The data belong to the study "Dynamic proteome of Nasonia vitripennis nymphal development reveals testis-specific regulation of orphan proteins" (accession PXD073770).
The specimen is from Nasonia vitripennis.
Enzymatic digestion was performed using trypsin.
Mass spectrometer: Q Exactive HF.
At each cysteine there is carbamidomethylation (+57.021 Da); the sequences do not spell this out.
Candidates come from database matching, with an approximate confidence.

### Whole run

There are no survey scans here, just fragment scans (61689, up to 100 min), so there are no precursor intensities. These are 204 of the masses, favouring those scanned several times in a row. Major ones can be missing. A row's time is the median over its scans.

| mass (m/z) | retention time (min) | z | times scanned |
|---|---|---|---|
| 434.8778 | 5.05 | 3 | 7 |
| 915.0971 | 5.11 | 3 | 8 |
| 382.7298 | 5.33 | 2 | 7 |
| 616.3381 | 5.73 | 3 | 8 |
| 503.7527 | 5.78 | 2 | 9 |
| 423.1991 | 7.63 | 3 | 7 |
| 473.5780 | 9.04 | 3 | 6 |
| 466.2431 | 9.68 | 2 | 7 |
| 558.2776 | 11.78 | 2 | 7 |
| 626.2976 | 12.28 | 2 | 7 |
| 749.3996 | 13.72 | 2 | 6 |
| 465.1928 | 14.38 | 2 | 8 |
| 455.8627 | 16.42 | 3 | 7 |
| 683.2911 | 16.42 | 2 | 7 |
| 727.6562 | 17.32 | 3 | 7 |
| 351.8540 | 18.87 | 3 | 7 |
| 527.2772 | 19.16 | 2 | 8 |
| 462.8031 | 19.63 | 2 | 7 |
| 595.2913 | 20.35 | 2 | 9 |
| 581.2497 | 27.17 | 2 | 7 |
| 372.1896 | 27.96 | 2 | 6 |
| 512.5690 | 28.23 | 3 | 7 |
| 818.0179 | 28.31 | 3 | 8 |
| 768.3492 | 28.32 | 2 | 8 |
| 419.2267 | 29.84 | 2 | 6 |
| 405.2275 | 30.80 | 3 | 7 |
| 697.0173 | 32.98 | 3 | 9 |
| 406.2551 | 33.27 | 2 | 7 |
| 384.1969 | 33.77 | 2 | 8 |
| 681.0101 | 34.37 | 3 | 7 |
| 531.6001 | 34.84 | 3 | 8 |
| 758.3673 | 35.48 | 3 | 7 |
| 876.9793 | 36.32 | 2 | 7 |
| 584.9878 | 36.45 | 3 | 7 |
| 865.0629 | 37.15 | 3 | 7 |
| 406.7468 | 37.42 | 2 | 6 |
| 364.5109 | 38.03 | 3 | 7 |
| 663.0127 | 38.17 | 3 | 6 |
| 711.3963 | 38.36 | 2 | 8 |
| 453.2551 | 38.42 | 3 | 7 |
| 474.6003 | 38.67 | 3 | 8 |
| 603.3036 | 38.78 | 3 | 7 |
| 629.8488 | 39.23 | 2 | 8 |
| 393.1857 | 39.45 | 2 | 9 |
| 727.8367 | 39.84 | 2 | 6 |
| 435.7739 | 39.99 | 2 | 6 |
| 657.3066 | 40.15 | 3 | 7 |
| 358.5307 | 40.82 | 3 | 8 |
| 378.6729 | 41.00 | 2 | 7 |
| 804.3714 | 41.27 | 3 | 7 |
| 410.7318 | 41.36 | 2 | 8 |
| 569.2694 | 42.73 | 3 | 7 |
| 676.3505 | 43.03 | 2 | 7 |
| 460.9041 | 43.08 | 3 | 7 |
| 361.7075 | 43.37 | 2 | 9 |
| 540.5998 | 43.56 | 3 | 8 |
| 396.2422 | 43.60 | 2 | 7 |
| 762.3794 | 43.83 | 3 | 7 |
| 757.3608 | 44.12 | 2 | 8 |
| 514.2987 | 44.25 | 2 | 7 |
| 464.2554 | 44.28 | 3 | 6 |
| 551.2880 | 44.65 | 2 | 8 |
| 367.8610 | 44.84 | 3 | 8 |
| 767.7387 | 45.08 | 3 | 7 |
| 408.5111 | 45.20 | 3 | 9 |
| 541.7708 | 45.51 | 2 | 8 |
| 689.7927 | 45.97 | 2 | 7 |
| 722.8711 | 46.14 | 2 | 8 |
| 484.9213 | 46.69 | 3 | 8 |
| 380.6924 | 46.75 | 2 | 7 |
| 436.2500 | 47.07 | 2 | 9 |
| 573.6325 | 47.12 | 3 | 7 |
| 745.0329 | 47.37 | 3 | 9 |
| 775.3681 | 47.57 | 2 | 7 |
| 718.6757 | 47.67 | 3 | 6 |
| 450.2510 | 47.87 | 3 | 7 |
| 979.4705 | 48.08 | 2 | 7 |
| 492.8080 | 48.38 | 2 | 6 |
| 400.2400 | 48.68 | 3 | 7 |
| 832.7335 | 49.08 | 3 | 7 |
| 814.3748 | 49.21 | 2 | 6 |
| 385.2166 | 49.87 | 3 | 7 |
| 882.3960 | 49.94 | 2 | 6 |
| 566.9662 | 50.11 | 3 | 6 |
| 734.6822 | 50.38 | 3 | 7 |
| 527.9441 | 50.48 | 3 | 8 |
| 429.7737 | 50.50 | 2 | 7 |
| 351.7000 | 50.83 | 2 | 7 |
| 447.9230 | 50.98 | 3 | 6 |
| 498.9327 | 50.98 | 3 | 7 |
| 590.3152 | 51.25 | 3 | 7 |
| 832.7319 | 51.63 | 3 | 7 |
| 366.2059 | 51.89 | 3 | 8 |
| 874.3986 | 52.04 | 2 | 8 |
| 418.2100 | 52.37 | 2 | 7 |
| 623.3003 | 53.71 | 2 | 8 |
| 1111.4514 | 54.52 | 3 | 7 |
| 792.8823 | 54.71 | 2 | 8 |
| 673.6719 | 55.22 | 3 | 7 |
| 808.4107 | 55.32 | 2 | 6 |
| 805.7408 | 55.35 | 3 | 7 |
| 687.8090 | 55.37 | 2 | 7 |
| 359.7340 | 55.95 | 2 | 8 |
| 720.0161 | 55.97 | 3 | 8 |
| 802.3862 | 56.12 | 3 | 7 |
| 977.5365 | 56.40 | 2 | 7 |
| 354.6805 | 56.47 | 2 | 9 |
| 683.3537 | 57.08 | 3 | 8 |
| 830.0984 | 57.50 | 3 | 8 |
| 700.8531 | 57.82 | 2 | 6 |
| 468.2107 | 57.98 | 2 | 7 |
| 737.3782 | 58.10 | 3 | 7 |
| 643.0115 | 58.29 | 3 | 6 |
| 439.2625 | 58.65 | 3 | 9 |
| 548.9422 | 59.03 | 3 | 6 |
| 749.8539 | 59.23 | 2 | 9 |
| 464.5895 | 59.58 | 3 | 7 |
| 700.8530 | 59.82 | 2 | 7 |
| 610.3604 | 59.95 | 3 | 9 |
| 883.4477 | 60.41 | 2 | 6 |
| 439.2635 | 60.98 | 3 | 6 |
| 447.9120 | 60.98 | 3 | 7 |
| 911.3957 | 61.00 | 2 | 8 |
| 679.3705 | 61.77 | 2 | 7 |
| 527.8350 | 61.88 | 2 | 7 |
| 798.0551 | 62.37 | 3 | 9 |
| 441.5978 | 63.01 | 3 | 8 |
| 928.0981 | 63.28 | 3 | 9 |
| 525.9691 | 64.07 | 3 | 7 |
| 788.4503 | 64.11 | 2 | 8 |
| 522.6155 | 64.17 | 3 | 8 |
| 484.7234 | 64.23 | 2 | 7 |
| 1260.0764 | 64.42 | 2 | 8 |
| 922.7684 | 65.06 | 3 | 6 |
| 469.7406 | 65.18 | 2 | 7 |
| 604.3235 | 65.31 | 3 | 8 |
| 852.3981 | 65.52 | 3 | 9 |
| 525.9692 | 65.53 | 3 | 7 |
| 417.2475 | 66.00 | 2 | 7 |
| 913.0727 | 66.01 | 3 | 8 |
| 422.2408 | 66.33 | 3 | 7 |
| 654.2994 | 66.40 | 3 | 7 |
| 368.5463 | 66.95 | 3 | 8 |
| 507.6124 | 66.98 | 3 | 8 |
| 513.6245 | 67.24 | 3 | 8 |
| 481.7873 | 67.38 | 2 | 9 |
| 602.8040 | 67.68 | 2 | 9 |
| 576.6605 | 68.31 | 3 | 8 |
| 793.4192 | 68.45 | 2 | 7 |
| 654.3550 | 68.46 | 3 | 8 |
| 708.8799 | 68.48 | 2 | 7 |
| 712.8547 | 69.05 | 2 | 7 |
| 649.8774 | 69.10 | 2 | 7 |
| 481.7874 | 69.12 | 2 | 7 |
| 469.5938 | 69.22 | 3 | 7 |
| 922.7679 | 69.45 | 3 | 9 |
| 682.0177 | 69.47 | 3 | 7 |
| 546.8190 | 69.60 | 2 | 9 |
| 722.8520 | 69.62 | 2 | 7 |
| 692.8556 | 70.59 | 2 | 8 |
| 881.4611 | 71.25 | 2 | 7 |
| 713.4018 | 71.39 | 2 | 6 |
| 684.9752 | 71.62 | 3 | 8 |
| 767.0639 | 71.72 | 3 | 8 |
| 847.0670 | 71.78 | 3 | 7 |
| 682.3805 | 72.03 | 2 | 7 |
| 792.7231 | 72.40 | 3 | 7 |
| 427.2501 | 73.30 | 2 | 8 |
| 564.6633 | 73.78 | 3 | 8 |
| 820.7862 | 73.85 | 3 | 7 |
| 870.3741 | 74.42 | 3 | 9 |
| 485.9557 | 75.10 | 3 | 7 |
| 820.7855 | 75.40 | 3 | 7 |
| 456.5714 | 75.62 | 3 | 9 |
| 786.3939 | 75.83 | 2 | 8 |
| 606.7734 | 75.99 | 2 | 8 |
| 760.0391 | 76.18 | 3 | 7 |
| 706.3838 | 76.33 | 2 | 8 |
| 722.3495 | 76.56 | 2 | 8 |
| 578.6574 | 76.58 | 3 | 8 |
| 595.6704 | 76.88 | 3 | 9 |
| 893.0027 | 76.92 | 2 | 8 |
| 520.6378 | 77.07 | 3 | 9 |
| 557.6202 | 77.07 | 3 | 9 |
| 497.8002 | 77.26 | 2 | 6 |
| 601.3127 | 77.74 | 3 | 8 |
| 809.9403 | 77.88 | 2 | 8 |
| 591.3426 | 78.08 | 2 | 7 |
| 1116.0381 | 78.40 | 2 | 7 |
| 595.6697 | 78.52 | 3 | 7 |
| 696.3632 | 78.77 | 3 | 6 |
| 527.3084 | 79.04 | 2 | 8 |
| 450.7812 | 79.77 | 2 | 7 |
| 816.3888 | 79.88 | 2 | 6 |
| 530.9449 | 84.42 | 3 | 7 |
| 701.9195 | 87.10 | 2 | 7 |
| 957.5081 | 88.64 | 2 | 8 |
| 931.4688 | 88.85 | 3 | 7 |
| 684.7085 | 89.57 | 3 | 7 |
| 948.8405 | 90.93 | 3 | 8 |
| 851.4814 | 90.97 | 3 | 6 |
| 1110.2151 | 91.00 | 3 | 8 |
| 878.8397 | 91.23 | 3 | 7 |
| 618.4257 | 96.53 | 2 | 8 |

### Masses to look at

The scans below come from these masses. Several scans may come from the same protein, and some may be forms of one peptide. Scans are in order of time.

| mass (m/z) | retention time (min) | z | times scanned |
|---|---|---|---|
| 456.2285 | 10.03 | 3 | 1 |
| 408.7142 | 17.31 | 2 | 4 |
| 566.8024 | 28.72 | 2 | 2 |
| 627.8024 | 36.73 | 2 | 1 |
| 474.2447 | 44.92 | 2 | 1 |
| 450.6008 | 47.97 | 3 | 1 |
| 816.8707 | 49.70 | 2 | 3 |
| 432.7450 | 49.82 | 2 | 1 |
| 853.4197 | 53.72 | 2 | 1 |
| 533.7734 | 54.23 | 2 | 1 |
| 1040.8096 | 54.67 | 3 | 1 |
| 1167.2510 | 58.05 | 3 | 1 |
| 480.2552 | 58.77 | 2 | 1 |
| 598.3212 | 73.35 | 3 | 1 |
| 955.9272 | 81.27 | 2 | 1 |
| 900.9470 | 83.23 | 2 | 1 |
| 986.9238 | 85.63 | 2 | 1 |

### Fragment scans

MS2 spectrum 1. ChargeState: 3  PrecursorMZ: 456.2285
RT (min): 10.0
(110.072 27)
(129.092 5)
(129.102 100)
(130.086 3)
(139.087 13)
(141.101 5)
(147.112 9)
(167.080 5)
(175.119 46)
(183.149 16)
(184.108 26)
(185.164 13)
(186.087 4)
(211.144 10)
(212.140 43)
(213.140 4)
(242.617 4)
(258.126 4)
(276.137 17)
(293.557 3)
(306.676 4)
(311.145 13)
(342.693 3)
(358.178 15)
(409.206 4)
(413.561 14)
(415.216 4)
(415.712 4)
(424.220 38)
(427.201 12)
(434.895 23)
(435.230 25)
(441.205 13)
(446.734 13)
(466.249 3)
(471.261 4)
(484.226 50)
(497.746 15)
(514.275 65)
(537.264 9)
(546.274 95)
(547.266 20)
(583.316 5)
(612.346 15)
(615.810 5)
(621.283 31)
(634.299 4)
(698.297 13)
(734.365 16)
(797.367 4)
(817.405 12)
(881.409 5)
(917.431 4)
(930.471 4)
Hits:
#1 M[+15.9949]KPLM[+15.9949]LHGHDR: firm
Source protein: Eukaryotic translation initiation factor 3 subunit I (A0A7M7T8S0)
Peak annotations: 175.119 -> y1 +R | 427.201 -> y3 +HD | 484.226 -> y4 +G | 242.617 -> y4^2+ | 621.283 -> y5 +H | 311.145 -> y5^2+ | 734.365 -> y6 +L | 881.409 -> y7 +M[+15.9949] | 441.205 -> y7^2+ | 497.746 -> y8^2+ +L | 546.274 -> y9^2+ +P | 276.137 -> b2 +M[+15.9949]K | 817.405 -> y7-CH4SO | 409.206 -> y7-CH4SO^2+ | 514.275 -> y9-CH4SO^2+ | 537.264 -> y9-H2O^2+ | 212.140 -> b2-CH4SO | 258.126 -> b2-H2O | 434.895 -> precursor-CH4SO^3+ | 358.178 -> internal-PLM[+15.9949] | 471.261 -> internal-PLM[+15.9949]L | 110.072 -> H immonium | 435.230 -> precursor-CH4SO^3+ M+1

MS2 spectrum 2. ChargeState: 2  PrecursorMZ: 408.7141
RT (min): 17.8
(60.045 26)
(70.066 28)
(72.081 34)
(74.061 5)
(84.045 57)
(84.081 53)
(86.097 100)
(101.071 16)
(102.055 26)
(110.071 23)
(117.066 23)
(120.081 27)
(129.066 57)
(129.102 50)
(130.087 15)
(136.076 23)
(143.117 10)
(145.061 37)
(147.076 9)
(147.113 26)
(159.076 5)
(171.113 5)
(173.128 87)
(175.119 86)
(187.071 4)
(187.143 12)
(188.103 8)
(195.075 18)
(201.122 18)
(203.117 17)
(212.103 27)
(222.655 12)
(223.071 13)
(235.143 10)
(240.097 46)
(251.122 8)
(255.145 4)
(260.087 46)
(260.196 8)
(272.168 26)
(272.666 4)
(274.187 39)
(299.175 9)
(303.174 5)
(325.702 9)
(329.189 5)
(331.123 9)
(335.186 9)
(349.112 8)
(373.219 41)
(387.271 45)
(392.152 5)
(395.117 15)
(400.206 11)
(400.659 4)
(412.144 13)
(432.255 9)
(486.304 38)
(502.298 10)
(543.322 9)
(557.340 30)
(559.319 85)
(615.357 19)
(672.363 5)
Hits:
#1 SGDALTPR: firm
Source protein: NADP-dependent oxidoreductase domain-containing protein (A0A7M7QR65)
Peak annotations: 175.119 -> y1 +R | 272.168 -> y2 +P | 373.219 -> y3 +T | 486.304 -> y4 +L | 557.340 -> y5 +A | 672.363 -> y6 +D | 145.061 -> b2 +SG | 260.087 -> b3 +D | 331.123 -> b4 +A | 255.145 -> y2-NH3 | 235.143 -> y4-NH3^2+ | 60.045 -> a1 | 117.066 -> a2 | 70.066 -> P immonium | 74.061 -> T immonium | 86.097 -> L/I immonium

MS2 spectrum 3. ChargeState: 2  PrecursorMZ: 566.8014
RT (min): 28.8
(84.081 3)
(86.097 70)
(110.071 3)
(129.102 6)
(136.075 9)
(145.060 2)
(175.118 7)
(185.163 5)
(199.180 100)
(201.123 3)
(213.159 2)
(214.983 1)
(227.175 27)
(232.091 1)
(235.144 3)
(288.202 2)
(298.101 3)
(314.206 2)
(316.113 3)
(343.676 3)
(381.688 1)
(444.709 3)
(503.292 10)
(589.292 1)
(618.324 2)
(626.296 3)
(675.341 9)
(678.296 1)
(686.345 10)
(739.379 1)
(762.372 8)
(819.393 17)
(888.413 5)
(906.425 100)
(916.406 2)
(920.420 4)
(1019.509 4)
Hits:
#1 LISGSGDNTLR: firm
Source protein: Eukaryotic translation initiation factor 3 subunit I (A0A7M7T8S0)
Peak annotations: 175.118 -> y1 +R | 288.202 -> y2 +L | 503.292 -> y4 +NT | 618.324 -> y5 +D | 675.341 -> y6 +G | 762.372 -> y7 +S | 381.688 -> y7^2+ | 819.393 -> y8 +G | 906.425 -> y9 +S | 1019.509 -> y10 +I | 227.175 -> b2 +LI | 314.206 -> b3 +S | 888.413 -> y9-H2O | 444.709 -> y9-H2O^2+ | 199.180 -> a2 | 145.060 -> internal-SG | 201.123 -> internal-IS | 232.091 -> internal-SGS | 86.097 -> L/I immonium

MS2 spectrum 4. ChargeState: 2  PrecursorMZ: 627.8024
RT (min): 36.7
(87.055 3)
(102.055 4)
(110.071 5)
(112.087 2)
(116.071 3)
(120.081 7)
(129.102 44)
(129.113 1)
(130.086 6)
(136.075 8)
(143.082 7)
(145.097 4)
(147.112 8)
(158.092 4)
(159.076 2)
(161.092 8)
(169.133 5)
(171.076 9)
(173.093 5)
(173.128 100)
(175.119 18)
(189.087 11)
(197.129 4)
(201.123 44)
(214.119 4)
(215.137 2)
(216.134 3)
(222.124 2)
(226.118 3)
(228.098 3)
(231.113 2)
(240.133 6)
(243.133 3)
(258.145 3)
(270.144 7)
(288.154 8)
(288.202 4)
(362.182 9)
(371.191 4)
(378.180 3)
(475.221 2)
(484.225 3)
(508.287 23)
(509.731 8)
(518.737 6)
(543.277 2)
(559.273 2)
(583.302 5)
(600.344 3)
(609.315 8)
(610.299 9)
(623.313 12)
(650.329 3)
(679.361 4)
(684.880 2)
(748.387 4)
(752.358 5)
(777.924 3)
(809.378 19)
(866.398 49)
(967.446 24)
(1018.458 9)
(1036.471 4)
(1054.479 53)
Hits:
#1 SLSTGGEDGYIR: firm
Source protein: Eukaryotic translation initiation factor 3 subunit I (A0A7M7T8S0)
Peak annotations: 175.119 -> y1 +R | 288.202 -> y2 +I | 508.287 -> y4 +GY | 623.313 -> y5 +D | 752.358 -> y6 +E | 809.378 -> y7 +G | 866.398 -> y8 +G | 967.446 -> y9 +T | 484.225 -> y9^2+ | 1054.479 -> y10 +S | 201.123 -> b2 +SL | 288.154 -> b3 +S | 158.092 -> y1-NH3 | 475.221 -> y9-H2O^2+ | 1036.471 -> y10-H2O | 518.737 -> y10-H2O^2+ | 270.144 -> b3-H2O | 371.191 -> b4-H2O | 173.128 -> a2 | 159.076 -> internal-TG | 161.092 -> internal-ST-CO | 171.076 -> internal-ST-H2O | 189.087 -> internal-ST | 102.055 -> E immonium | 112.087 -> R-NH3 immonium | 129.113 -> R immonium | 136.075 -> Y immonium

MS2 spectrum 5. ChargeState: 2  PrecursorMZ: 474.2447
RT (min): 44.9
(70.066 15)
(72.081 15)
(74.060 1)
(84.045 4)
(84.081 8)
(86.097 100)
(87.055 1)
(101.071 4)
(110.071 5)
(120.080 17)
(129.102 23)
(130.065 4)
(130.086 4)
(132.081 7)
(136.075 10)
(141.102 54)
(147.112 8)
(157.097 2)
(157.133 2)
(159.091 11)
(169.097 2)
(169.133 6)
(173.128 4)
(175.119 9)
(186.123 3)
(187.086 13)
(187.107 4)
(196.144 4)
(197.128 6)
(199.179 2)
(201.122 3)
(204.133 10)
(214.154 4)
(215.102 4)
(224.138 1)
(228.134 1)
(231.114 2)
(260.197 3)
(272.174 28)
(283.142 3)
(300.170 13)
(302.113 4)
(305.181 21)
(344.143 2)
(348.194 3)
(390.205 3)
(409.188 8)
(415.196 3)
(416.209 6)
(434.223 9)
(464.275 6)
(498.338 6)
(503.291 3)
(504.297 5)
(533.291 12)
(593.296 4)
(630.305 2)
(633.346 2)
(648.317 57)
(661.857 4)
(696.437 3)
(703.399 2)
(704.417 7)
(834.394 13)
Hits:
#1 LWDVETGK: firm
Source protein: Eukaryotic translation initiation factor 3 subunit I (A0A7M7T8S0)
Peak annotations: 147.112 -> y1 +K | 204.133 -> y2 +G | 305.181 -> y3 +T | 434.223 -> y4 +E | 533.291 -> y5 +V | 648.317 -> y6 +D | 834.394 -> y7 +W | 300.170 -> b2 +LW | 415.196 -> b3 +D | 129.102 -> y1-H2O | 130.086 -> y1-NH3 | 186.123 -> y2-H2O | 187.107 -> y2-NH3 | 416.209 -> y4-H2O | 630.305 -> y6-H2O | 409.188 -> y7-NH3^2+ | 272.174 -> a2 | 215.102 -> internal-DV | 302.113 -> internal-WD | 344.143 -> internal-DVE | 72.081 -> V immonium | 74.060 -> T immonium | 84.045 -> E-H2O immonium | 84.081 -> K-NH3 immonium | 86.097 -> L/I immonium | 159.091 -> W immonium

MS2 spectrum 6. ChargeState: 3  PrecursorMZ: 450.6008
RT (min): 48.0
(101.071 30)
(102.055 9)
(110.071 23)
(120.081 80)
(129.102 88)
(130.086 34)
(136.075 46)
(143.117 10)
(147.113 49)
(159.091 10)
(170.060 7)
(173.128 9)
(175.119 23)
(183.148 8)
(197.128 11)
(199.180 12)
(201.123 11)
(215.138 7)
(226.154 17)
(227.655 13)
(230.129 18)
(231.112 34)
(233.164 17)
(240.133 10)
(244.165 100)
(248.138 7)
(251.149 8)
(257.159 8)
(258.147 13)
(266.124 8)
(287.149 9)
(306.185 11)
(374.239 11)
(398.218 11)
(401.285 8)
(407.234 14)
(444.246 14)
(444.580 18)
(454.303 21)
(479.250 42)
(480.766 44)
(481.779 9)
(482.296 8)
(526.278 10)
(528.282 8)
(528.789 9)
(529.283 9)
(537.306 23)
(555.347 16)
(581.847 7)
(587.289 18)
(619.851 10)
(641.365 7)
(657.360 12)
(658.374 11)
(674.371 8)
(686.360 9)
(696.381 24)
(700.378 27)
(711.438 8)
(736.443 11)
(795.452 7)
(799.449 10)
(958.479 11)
Hits:
#1 FIHQLGVTPIPK: firm
Source protein: NADP-dependent oxidoreductase domain-containing protein (A0A7M7QR65)
Peak annotations: 147.113 -> y1 +K | 244.165 -> y2 +P | 454.303 -> y4 +PI | 227.655 -> y4^2+ | 555.347 -> y5 +T | 711.438 -> y7 +GV | 398.218 -> b3 +FIH | 526.278 -> b4 +Q | 696.381 -> b6 +LG | 795.452 -> b7 +V | 129.102 -> y1-H2O | 130.086 -> y1-NH3 | 226.154 -> y2-H2O | 233.164 -> a2 | 101.071 -> Q immonium | 110.071 -> H immonium | 120.081 -> F immonium

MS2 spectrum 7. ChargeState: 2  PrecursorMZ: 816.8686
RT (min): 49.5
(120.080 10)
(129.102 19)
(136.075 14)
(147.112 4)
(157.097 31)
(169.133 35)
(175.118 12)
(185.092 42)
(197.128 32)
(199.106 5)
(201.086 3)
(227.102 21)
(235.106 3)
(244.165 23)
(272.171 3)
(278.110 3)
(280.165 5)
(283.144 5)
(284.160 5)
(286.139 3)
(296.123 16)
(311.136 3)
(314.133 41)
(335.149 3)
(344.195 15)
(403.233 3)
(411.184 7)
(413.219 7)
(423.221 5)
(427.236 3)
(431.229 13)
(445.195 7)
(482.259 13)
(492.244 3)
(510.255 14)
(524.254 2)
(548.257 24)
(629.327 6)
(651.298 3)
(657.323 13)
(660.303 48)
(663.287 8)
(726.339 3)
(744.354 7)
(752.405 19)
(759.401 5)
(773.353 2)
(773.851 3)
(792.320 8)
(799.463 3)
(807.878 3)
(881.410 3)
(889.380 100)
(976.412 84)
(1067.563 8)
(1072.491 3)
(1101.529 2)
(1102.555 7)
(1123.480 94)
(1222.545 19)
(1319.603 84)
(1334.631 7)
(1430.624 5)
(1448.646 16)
Hits:
#1 SPEPVFSPEDNVCR: firm
Source protein: Eukaryotic translation initiation factor 3 subunit I (A0A7M7T8S0)
Peak annotations: 175.118 -> y1 +R | 335.149 -> y2 +C | 548.257 -> y4 +NV | 663.287 -> y5 +D | 792.320 -> y6 +E | 889.380 -> y7 +P | 445.195 -> y7^2+ | 976.412 -> y8 +S | 1123.480 -> y9 +F | 1222.545 -> y10 +V | 1319.603 -> y11 +P | 660.303 -> y11^2+ | 1448.646 -> y12 +E | 773.353 -> y13^2+ +P | 185.092 -> b2 +SP | 314.133 -> b3 +E | 411.184 -> b4 +P | 510.255 -> b5 +V | 657.323 -> b6 +F | 744.354 -> b7 +S | 651.298 -> y11-H2O^2+ | 1430.624 -> y12-H2O | 296.123 -> b3-H2O | 492.244 -> b5-H2O | 726.339 -> b7-H2O | 157.097 -> a2 | 286.139 -> a3 | 482.259 -> a5 | 629.327 -> a6 | 169.133 -> internal-PV-CO | 197.128 -> internal-PV | 199.106 -> internal-PE-CO | 227.102 -> internal-PE | 235.106 -> internal-FS | 344.195 -> internal-PVF | 423.221 -> internal-PEPV | 431.229 -> internal-PVFS | 120.080 -> F immonium | 773.851 -> y13^2+ M+1

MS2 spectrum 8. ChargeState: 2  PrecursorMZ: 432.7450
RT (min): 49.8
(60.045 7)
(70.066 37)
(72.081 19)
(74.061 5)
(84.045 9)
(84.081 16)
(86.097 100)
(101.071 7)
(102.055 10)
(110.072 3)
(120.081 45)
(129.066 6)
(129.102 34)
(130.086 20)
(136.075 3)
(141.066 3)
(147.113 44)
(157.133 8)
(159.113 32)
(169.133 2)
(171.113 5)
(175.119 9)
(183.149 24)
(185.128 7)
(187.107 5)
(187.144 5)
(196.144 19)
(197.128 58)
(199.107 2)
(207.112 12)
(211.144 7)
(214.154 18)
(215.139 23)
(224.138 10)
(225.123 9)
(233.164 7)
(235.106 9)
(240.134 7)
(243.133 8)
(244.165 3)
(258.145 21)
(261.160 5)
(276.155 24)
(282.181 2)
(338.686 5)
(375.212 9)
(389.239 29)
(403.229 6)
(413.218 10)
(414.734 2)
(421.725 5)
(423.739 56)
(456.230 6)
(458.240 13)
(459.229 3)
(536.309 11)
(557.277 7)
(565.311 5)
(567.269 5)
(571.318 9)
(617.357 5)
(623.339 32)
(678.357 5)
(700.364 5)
Hits:
#1 QLSFLEK: firm
Source protein: Eukaryotic translation initiation factor 3 subunit I (A0A7M7T8S0)
Peak annotations: 147.113 -> y1 +K | 276.155 -> y2 +E | 389.239 -> y3 +L | 536.309 -> y4 +F | 623.339 -> y5 +S | 129.102 -> y1-H2O | 130.086 -> y1-NH3 | 258.145 -> y2-H2O | 224.138 -> b2-H2O | 225.123 -> b2-NH3 | 458.240 -> b4-H2O | 571.318 -> b5-H2O | 700.364 -> b6-H2O | 101.071 -> a1 | 214.154 -> a2 | 423.739 -> precursor-H2O^2+ | 207.112 -> internal-SF-CO | 215.139 -> internal-LE-CO | 233.164 -> internal-FL-CO | 235.106 -> internal-SF | 243.133 -> internal-LE | 261.160 -> internal-FL | 60.045 -> S immonium | 84.045 -> E-H2O immonium | 84.081 -> K-NH3 immonium | 86.097 -> L/I immonium | 102.055 -> E immonium | 120.081 -> F immonium

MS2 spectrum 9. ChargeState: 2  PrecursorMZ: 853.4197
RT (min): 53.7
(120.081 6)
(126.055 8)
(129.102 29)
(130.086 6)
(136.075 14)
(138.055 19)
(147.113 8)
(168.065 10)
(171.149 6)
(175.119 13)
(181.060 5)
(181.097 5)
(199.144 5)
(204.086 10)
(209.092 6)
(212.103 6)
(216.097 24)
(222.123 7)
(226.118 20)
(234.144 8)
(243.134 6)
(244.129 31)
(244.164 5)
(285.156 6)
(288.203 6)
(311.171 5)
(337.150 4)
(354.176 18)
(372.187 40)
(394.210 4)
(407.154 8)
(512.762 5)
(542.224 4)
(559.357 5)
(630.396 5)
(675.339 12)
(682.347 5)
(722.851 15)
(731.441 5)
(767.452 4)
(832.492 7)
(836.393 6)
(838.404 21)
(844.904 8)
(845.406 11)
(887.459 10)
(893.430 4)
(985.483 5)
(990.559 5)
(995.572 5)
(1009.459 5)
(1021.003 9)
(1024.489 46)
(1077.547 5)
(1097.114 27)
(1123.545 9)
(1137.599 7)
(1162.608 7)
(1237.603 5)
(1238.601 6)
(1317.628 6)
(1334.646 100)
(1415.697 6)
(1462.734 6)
Hits:
#1 DKQPNVWYSLNGER: firm
Source protein: Eukaryotic translation initiation factor 3 subunit I (A0A7M7T8S0)
Peak annotations: 175.119 -> y1 +R | 675.339 -> y6 | 838.404 -> y7 +Y | 1024.489 -> y8 +W | 1123.545 -> y9 +V | 1237.603 -> y10 +N | 1334.646 -> y11 +P | 244.129 -> b2 +DK | 372.187 -> b3 +Q | 682.347 -> b6 +PNV | 1317.628 -> y11-NH3 | 722.851 -> y12-H2O^2+ | 226.118 -> b2-H2O | 354.176 -> b3-H2O | 844.904 -> precursor-NH3^2+ | 212.103 -> internal-PN | 285.156 -> internal-LNG | 311.171 -> internal-PNV | 136.075 -> Y immonium | 845.406 -> precursor-NH3^2+ M+1 | 1238.601 -> y10 M+1

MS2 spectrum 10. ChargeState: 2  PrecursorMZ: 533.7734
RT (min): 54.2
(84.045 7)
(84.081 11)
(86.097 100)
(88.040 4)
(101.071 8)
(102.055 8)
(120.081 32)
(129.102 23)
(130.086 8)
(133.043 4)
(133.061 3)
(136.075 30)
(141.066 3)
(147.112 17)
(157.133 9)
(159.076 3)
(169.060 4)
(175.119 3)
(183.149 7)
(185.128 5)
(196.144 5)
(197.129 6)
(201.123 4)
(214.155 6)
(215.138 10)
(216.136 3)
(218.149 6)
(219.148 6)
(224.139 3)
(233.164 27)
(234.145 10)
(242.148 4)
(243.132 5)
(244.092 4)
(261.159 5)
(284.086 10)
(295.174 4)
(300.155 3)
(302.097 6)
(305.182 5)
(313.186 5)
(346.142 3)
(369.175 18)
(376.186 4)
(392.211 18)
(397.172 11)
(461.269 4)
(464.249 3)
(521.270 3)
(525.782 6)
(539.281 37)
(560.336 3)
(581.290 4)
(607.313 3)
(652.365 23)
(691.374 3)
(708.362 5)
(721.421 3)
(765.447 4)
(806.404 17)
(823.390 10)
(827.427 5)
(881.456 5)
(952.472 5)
Hits:
#1 EGDLLFSASK: firm
Source protein: Eukaryotic translation initiation factor 3 subunit I (A0A7M7T8S0)
Peak annotations: 147.112 -> y1 +K | 234.145 -> y2 +S | 305.182 -> y3 +A | 392.211 -> y4 +S | 539.281 -> y5 +F | 652.365 -> y6 +L | 765.447 -> y7 +L | 302.097 -> b3 +EGD | 129.102 -> y1-H2O | 130.086 -> y1-NH3 | 216.136 -> y2-H2O | 521.270 -> y5-H2O | 169.060 -> b2-H2O | 284.086 -> b3-H2O | 397.172 -> b4-H2O | 102.055 -> a1 | 159.076 -> a2 | 233.164 -> internal-LF-CO | 261.159 -> internal-LF | 84.045 -> E-H2O immonium | 84.081 -> K-NH3 immonium | 86.097 -> L/I immonium | 88.040 -> D immonium | 120.081 -> F immonium

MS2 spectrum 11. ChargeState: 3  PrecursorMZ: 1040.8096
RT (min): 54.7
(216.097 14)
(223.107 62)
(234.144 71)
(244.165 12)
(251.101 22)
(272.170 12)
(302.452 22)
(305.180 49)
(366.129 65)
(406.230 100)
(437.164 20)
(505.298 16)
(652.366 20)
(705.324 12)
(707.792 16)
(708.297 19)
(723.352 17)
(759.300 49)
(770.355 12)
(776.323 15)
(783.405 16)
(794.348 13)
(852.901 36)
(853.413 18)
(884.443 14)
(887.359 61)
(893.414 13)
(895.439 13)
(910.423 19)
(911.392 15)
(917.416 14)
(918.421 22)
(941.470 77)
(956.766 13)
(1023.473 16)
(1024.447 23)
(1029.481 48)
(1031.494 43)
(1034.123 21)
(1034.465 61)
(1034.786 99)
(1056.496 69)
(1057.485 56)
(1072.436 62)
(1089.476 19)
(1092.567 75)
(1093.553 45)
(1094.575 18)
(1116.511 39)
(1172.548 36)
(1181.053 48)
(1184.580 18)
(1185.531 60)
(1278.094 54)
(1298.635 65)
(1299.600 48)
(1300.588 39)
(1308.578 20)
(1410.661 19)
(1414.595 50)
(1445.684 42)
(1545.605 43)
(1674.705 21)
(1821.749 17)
Hits:
#1 SYDAQGHQGQINDMQFNKDGTMFVTASK at M+2: firm
Source protein: Eukaryotic translation initiation factor 3 subunit I (A0A7M7T8S0)
Peak annotations: 234.144 -> y2 +SK | 305.180 -> y3 +A | 406.230 -> y4 +T | 505.298 -> y5 +V | 652.366 -> y6 +F | 783.405 -> y7 +M | 884.443 -> y8 +T | 941.470 -> y9 +G | 1056.496 -> y10 +D | 1184.580 -> y11 +K | 1298.635 -> y12 +N | 1445.684 -> y13 +F | 723.352 -> y13^2+ | 852.901 -> y15^2+ +MQ | 910.423 -> y16^2+ +D | 1116.511 -> y20^2+ | 918.421 -> y25^3+ | 956.766 -> y26^3+ +D | 251.101 -> b2 +SY | 366.129 -> b3 +D | 437.164 -> b4 +A | 759.300 -> b7 +QGH | 887.359 -> b8 +Q | 1072.436 -> b10 +GQ | 1185.531 -> b11 +I | 1414.595 -> b13 +ND | 707.792 -> b13^2+ | 1545.605 -> b14 +M | 1089.476 -> b19^2+ | 223.107 -> a2 | 1034.123 -> precursor-H2O^3+ | 1034.465 -> precursor-NH3^3+ | 708.297 -> b13^2+ M+1

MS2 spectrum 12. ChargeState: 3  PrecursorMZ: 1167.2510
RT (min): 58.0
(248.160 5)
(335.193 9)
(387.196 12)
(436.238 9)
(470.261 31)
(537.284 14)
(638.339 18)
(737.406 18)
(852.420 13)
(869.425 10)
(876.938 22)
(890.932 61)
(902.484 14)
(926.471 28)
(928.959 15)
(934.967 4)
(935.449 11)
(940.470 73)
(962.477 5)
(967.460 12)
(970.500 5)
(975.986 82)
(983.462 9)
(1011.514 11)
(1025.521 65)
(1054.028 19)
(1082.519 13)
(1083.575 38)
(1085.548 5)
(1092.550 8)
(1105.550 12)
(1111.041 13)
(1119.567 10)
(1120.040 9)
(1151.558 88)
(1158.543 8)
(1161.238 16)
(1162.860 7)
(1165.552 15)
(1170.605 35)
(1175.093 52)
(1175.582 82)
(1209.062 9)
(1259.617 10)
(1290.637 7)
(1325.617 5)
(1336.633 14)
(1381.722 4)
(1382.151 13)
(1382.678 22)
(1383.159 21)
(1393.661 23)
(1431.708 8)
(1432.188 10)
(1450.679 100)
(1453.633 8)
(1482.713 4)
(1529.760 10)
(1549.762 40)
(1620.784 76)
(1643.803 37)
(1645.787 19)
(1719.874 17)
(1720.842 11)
Hits:
#1 TERPINSATISPNFDHVAVGGGQPAMDVTTTSTK: good
Source protein: Eukaryotic translation initiation factor 3 subunit I (A0A7M7T8S0)
Peak annotations: 248.160 -> y2 +TK | 335.193 -> y3 +S | 436.238 -> y4 +T | 537.284 -> y5 +T | 638.339 -> y6 +T | 737.406 -> y7 +V | 852.420 -> y8 +D | 983.462 -> y9 +M | 1151.558 -> y11 +PA | 1336.633 -> y13 +GQ | 1393.661 -> y14 +G | 1450.679 -> y15 +G | 1549.762 -> y16 +V | 1620.784 -> y17 +A | 1719.874 -> y18 +V | 928.959 -> y19^2+ +H | 1165.552 -> y23^2+ | 1209.062 -> y24^2+ +S | 387.196 -> b3 +TER | 970.500 -> b9 | 1083.575 -> b10 +I | 1170.605 -> b11 +S | 1381.722 -> b13 +PN | 1643.803 -> b15 +FD | 890.932 -> b16^2+ +H | 940.470 -> b17^2+ +V | 975.986 -> b18^2+ +A | 1025.521 -> b19^2+ +V | 1054.028 -> b20^2+ +G | 1111.041 -> b22^2+ +GG | 1175.093 -> b23^2+ +Q | 1382.151 -> b27^2+ | 1431.708 -> b28^2+ +V | 967.460 -> b18-NH3^2+ | 1161.238 -> precursor-H2O^3+

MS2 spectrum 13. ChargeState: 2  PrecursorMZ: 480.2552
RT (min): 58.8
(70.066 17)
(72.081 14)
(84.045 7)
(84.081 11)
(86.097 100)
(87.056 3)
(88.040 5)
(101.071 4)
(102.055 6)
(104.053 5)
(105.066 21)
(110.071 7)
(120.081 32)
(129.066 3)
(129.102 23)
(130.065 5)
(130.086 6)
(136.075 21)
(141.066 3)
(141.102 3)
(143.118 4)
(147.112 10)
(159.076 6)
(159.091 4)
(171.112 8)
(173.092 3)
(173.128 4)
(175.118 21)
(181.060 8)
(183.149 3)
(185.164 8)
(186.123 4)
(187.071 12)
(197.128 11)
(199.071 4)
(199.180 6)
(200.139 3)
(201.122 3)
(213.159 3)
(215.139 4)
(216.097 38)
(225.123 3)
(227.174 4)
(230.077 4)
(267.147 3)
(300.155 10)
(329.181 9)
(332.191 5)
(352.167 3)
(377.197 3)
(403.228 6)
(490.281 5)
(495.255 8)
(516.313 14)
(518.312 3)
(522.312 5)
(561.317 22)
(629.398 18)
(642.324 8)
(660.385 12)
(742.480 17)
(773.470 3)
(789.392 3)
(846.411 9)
Hits:
#1 IGFFYNAK: firm
Source protein: 5'-nucleotidase (A0A7M7QAN6)
Peak annotations: 147.112 -> y1 +K | 332.191 -> y3 +NA | 495.255 -> y4 +Y | 642.324 -> y5 +F | 789.392 -> y6 +F | 846.411 -> y7 +G | 171.112 -> b2 +IG | 129.102 -> y1-H2O | 130.086 -> y1-NH3 | 200.139 -> y2-H2O | 201.122 -> y2-NH3 | 143.118 -> a2 | 352.167 -> internal-GFF | 84.081 -> K-NH3 immonium | 86.097 -> L/I immonium | 87.056 -> N immonium | 120.081 -> F immonium | 136.075 -> Y immonium
Looks chimeric with: GELVALMAR (2+), giving 175.118 -> y1 | 187.071 -> b2 | 300.155 -> b3 | 377.197 -> y3 | 490.281 -> y4 | 561.317 -> y5 | 660.385 -> y6 | 773.470 -> y7

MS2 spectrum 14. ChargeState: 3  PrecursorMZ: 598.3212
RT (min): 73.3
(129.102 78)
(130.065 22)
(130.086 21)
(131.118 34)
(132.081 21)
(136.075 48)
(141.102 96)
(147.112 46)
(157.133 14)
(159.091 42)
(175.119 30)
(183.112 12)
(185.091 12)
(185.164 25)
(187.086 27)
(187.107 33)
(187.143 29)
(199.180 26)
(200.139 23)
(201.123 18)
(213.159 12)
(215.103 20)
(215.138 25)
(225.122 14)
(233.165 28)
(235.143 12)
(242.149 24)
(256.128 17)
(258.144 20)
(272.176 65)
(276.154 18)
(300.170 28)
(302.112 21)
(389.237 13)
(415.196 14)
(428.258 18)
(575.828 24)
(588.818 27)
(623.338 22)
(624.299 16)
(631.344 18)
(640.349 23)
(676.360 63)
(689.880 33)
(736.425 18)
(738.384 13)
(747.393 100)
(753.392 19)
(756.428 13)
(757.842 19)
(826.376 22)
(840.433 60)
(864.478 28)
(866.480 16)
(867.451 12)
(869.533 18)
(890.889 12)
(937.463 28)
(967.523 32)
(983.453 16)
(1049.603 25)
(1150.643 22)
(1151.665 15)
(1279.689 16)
Against scan 5, this peptide measures about 845.47 Da heavier. Shared peaks include that scan's b2, b3 and y1. Moved by the same mass: that scan's y2 to 1049.603 (y9 here), y3 to 1150.643 (y10 here), y4 to 1279.689 (y11 here).
Hits:
#1 LWDVETGKQLSFLEK: firm
Source protein: Eukaryotic translation initiation factor 3 subunit I (A0A7M7T8S0)
Peak annotations: 147.112 -> y1 +K | 276.154 -> y2 +E | 389.237 -> y3 +L | 623.338 -> y5 +SF | 736.425 -> y6 +L | 864.478 -> y7 +Q | 1049.603 -> y9 +GK | 1150.643 -> y10 +T | 575.828 -> y10^2+ | 1279.689 -> y11 +E | 640.349 -> y11^2+ | 689.880 -> y12^2+ +V | 747.393 -> y13^2+ +D | 840.433 -> y14^2+ +W | 300.170 -> b2 +LW | 415.196 -> b3 +D | 129.102 -> y1-H2O | 130.086 -> y1-NH3 | 258.144 -> y2-H2O | 631.344 -> y11-H2O^2+ | 738.384 -> y13-H2O^2+ | 272.176 -> a2 | 159.091 -> W immonium

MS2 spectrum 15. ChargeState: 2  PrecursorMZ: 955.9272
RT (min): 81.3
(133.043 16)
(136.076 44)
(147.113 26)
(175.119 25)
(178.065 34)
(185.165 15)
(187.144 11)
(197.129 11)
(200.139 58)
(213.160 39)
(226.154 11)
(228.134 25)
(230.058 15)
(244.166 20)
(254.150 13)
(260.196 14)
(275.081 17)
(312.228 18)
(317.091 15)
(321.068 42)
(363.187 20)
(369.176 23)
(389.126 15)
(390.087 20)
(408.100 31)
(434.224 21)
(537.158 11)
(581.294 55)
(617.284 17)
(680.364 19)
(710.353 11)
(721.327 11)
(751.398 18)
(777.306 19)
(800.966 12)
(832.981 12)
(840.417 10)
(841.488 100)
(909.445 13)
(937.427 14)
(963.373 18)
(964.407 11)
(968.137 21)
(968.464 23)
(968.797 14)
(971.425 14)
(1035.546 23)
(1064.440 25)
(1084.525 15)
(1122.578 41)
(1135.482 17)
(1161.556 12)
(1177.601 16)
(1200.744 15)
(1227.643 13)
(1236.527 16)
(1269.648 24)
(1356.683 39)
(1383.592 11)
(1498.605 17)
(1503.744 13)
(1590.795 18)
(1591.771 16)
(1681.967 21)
Hits:
#1 CCSFSFSGNLAVFATDK: firm
Source protein: Eukaryotic translation initiation factor 3 subunit I (A0A7M7T8S0)
Peak annotations: 147.113 -> y1 +K | 363.187 -> y3 +TD | 434.224 -> y4 +A | 581.294 -> y5 +F | 680.364 -> y6 +V | 751.398 -> y7 +A | 1035.546 -> y10 +GNL | 1122.578 -> y11 +S | 1269.648 -> y12 +F | 1356.683 -> y13 +S | 1503.744 -> y14 +F | 321.068 -> b2 +CC | 408.100 -> b3 +S | 390.087 -> b3-H2O | 537.158 -> b4-H2O | 133.043 -> a1

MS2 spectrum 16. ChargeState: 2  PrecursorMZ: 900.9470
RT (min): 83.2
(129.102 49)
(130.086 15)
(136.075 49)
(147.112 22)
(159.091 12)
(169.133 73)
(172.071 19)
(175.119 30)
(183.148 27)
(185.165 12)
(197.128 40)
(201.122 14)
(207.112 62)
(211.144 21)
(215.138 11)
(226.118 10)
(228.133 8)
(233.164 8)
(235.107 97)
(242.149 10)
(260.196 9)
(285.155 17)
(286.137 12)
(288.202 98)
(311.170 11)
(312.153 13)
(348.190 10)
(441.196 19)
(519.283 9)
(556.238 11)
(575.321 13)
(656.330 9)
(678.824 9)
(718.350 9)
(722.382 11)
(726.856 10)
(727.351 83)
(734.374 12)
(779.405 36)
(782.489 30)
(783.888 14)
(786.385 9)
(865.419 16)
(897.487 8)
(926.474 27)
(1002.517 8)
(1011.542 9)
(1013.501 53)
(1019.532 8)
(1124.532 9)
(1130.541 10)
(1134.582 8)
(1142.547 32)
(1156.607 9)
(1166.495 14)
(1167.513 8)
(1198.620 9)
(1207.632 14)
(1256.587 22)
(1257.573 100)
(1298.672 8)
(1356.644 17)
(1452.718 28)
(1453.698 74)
Hits:
#1 AYLPVNESFGFTADLR at M+1: good
Source protein: Tr-type G domain-containing protein (A0A7M7G7I0)
Peak annotations: 175.119 -> y1 +R | 288.202 -> y2 +L | 575.321 -> y5 +TAD | 722.382 -> y6 +F | 779.405 -> y7 +G | 926.474 -> y8 +F | 1013.501 -> y9 +S | 1142.547 -> y10 +E | 1256.587 -> y11 +N | 1452.718 -> y13 +PV | 726.856 -> y13^2+ | 235.107 -> b2 +AY | 348.190 -> b3 +L | 1124.532 -> y10-H2O | 718.350 -> y13-NH3^2+ | 207.112 -> a2 | 311.170 -> internal-PVN | 136.075 -> Y immonium | 727.351 -> y13^2+ M+1

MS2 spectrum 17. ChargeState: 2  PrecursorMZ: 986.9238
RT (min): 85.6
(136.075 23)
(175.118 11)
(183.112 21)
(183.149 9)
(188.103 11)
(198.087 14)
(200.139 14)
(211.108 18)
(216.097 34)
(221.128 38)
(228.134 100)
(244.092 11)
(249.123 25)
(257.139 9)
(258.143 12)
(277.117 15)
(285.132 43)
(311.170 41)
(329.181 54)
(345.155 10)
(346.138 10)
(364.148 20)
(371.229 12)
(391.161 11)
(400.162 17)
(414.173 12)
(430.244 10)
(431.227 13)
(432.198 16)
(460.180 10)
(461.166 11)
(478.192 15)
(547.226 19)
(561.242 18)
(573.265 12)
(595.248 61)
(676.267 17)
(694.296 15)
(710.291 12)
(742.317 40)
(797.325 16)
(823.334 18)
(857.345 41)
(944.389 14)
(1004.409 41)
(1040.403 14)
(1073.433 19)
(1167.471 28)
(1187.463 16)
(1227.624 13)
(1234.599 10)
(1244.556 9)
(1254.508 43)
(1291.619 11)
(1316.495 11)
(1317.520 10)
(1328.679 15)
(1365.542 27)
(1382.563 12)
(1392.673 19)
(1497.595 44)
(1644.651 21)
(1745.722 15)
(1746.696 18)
Hits:
#1 INTFDQSYFDFHFEY: firm
Source protein: Eukaryotic translation initiation factor 3 subunit I (A0A7M7T8S0)
Peak annotations: 595.248 -> y4 | 742.317 -> y5 +F | 857.345 -> y6 +D | 1004.409 -> y7 +F | 1167.471 -> y8 +Y | 1254.508 -> y9 +S | 1382.563 -> y10 +Q | 1497.595 -> y11 +D | 1644.651 -> y12 +F | 1745.722 -> y13 +T | 228.134 -> b2 +IN | 329.181 -> b3 +T | 1365.542 -> y10-NH3 | 211.108 -> b2-NH3 | 311.170 -> b3-H2O | 573.265 -> b5-H2O | 200.139 -> a2 | 188.103 -> internal-NT-CO | 198.087 -> internal-NT-H2O | 216.097 -> internal-NT | 221.128 -> internal-TF-CO | 244.092 -> internal-DQ | 249.123 -> internal-TF | 257.139 -> internal-FH-CO | 277.117 -> internal-FE | 285.132 -> internal-FH | 346.138 -> internal-TFD-H2O | 364.148 -> internal-TFD | 391.161 -> internal-FDQ | 400.162 -> internal-DFH | 414.173 -> internal-HFE | 478.192 -> internal-NTFD | 547.226 -> internal-FDFH | 561.242 -> internal-FHFE | 136.075 -> Y immonium

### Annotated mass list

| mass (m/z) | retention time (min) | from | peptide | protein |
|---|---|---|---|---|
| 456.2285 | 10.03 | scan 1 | M[+15.9949]KPLM[+15.9949]LHGHDR | Eukaryotic translation initiation factor 3 subunit I (A0A7M7T8S0) |
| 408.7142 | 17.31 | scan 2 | SGDALTPR | NADP-dependent oxidoreductase domain-containing protein (A0A7M7QR65) |
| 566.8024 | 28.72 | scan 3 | LISGSGDNTLR | Eukaryotic translation initiation factor 3 subunit I (A0A7M7T8S0) |
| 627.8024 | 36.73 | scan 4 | SLSTGGEDGYIR | Eukaryotic translation initiation factor 3 subunit I (A0A7M7T8S0) |
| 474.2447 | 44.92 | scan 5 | LWDVETGK | Eukaryotic translation initiation factor 3 subunit I (A0A7M7T8S0) |
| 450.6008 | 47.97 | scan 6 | FIHQLGVTPIPK | NADP-dependent oxidoreductase domain-containing protein (A0A7M7QR65) |
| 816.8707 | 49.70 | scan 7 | SPEPVFSPEDNVCR | Eukaryotic translation initiation factor 3 subunit I (A0A7M7T8S0) |
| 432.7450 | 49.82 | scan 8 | QLSFLEK | Eukaryotic translation initiation factor 3 subunit I (A0A7M7T8S0) |
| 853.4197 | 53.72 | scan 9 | DKQPNVWYSLNGER | Eukaryotic translation initiation factor 3 subunit I (A0A7M7T8S0) |
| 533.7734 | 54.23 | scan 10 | EGDLLFSASK | Eukaryotic translation initiation factor 3 subunit I (A0A7M7T8S0) |
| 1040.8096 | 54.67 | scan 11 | SYDAQGHQGQINDMQFNKDGTMFVTASK at M+2 | Eukaryotic translation initiation factor 3 subunit I (A0A7M7T8S0) |
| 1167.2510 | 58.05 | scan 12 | TERPINSATISPNFDHVAVGGGQPAMDVTTTSTK | Eukaryotic translation initiation factor 3 subunit I (A0A7M7T8S0) |
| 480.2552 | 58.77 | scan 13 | IGFFYNAK | 5'-nucleotidase (A0A7M7QAN6) |
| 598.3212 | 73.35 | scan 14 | LWDVETGKQLSFLEK | Eukaryotic translation initiation factor 3 subunit I (A0A7M7T8S0) |
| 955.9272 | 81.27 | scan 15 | CCSFSFSGNLAVFATDK | Eukaryotic translation initiation factor 3 subunit I (A0A7M7T8S0) |
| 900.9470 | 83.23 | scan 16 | AYLPVNESFGFTADLR at M+1 | Tr-type G domain-containing protein (A0A7M7G7I0) |
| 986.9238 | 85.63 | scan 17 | INTFDQSYFDFHFEY | Eukaryotic translation initiation factor 3 subunit I (A0A7M7T8S0) |

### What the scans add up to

- Scans 1, 3, 4, 5, 7, 8, 9, 10, 11, 12, 14, 15 and 17: 13 peptides of Eukaryotic translation initiation factor 3 subunit I (A0A7M7T8S0). These scans cover residues 1-11, 21-44, 67-92, 98-114, 129-142, 182-209, 229-262 and 300-326 of its 326 residues.
- Scans 2 and 6: 2 peptides of NADP-dependent oxidoreductase domain-containing protein (A0A7M7QR65). These scans cover residues 119-126 and 248-259 of its 312 residues.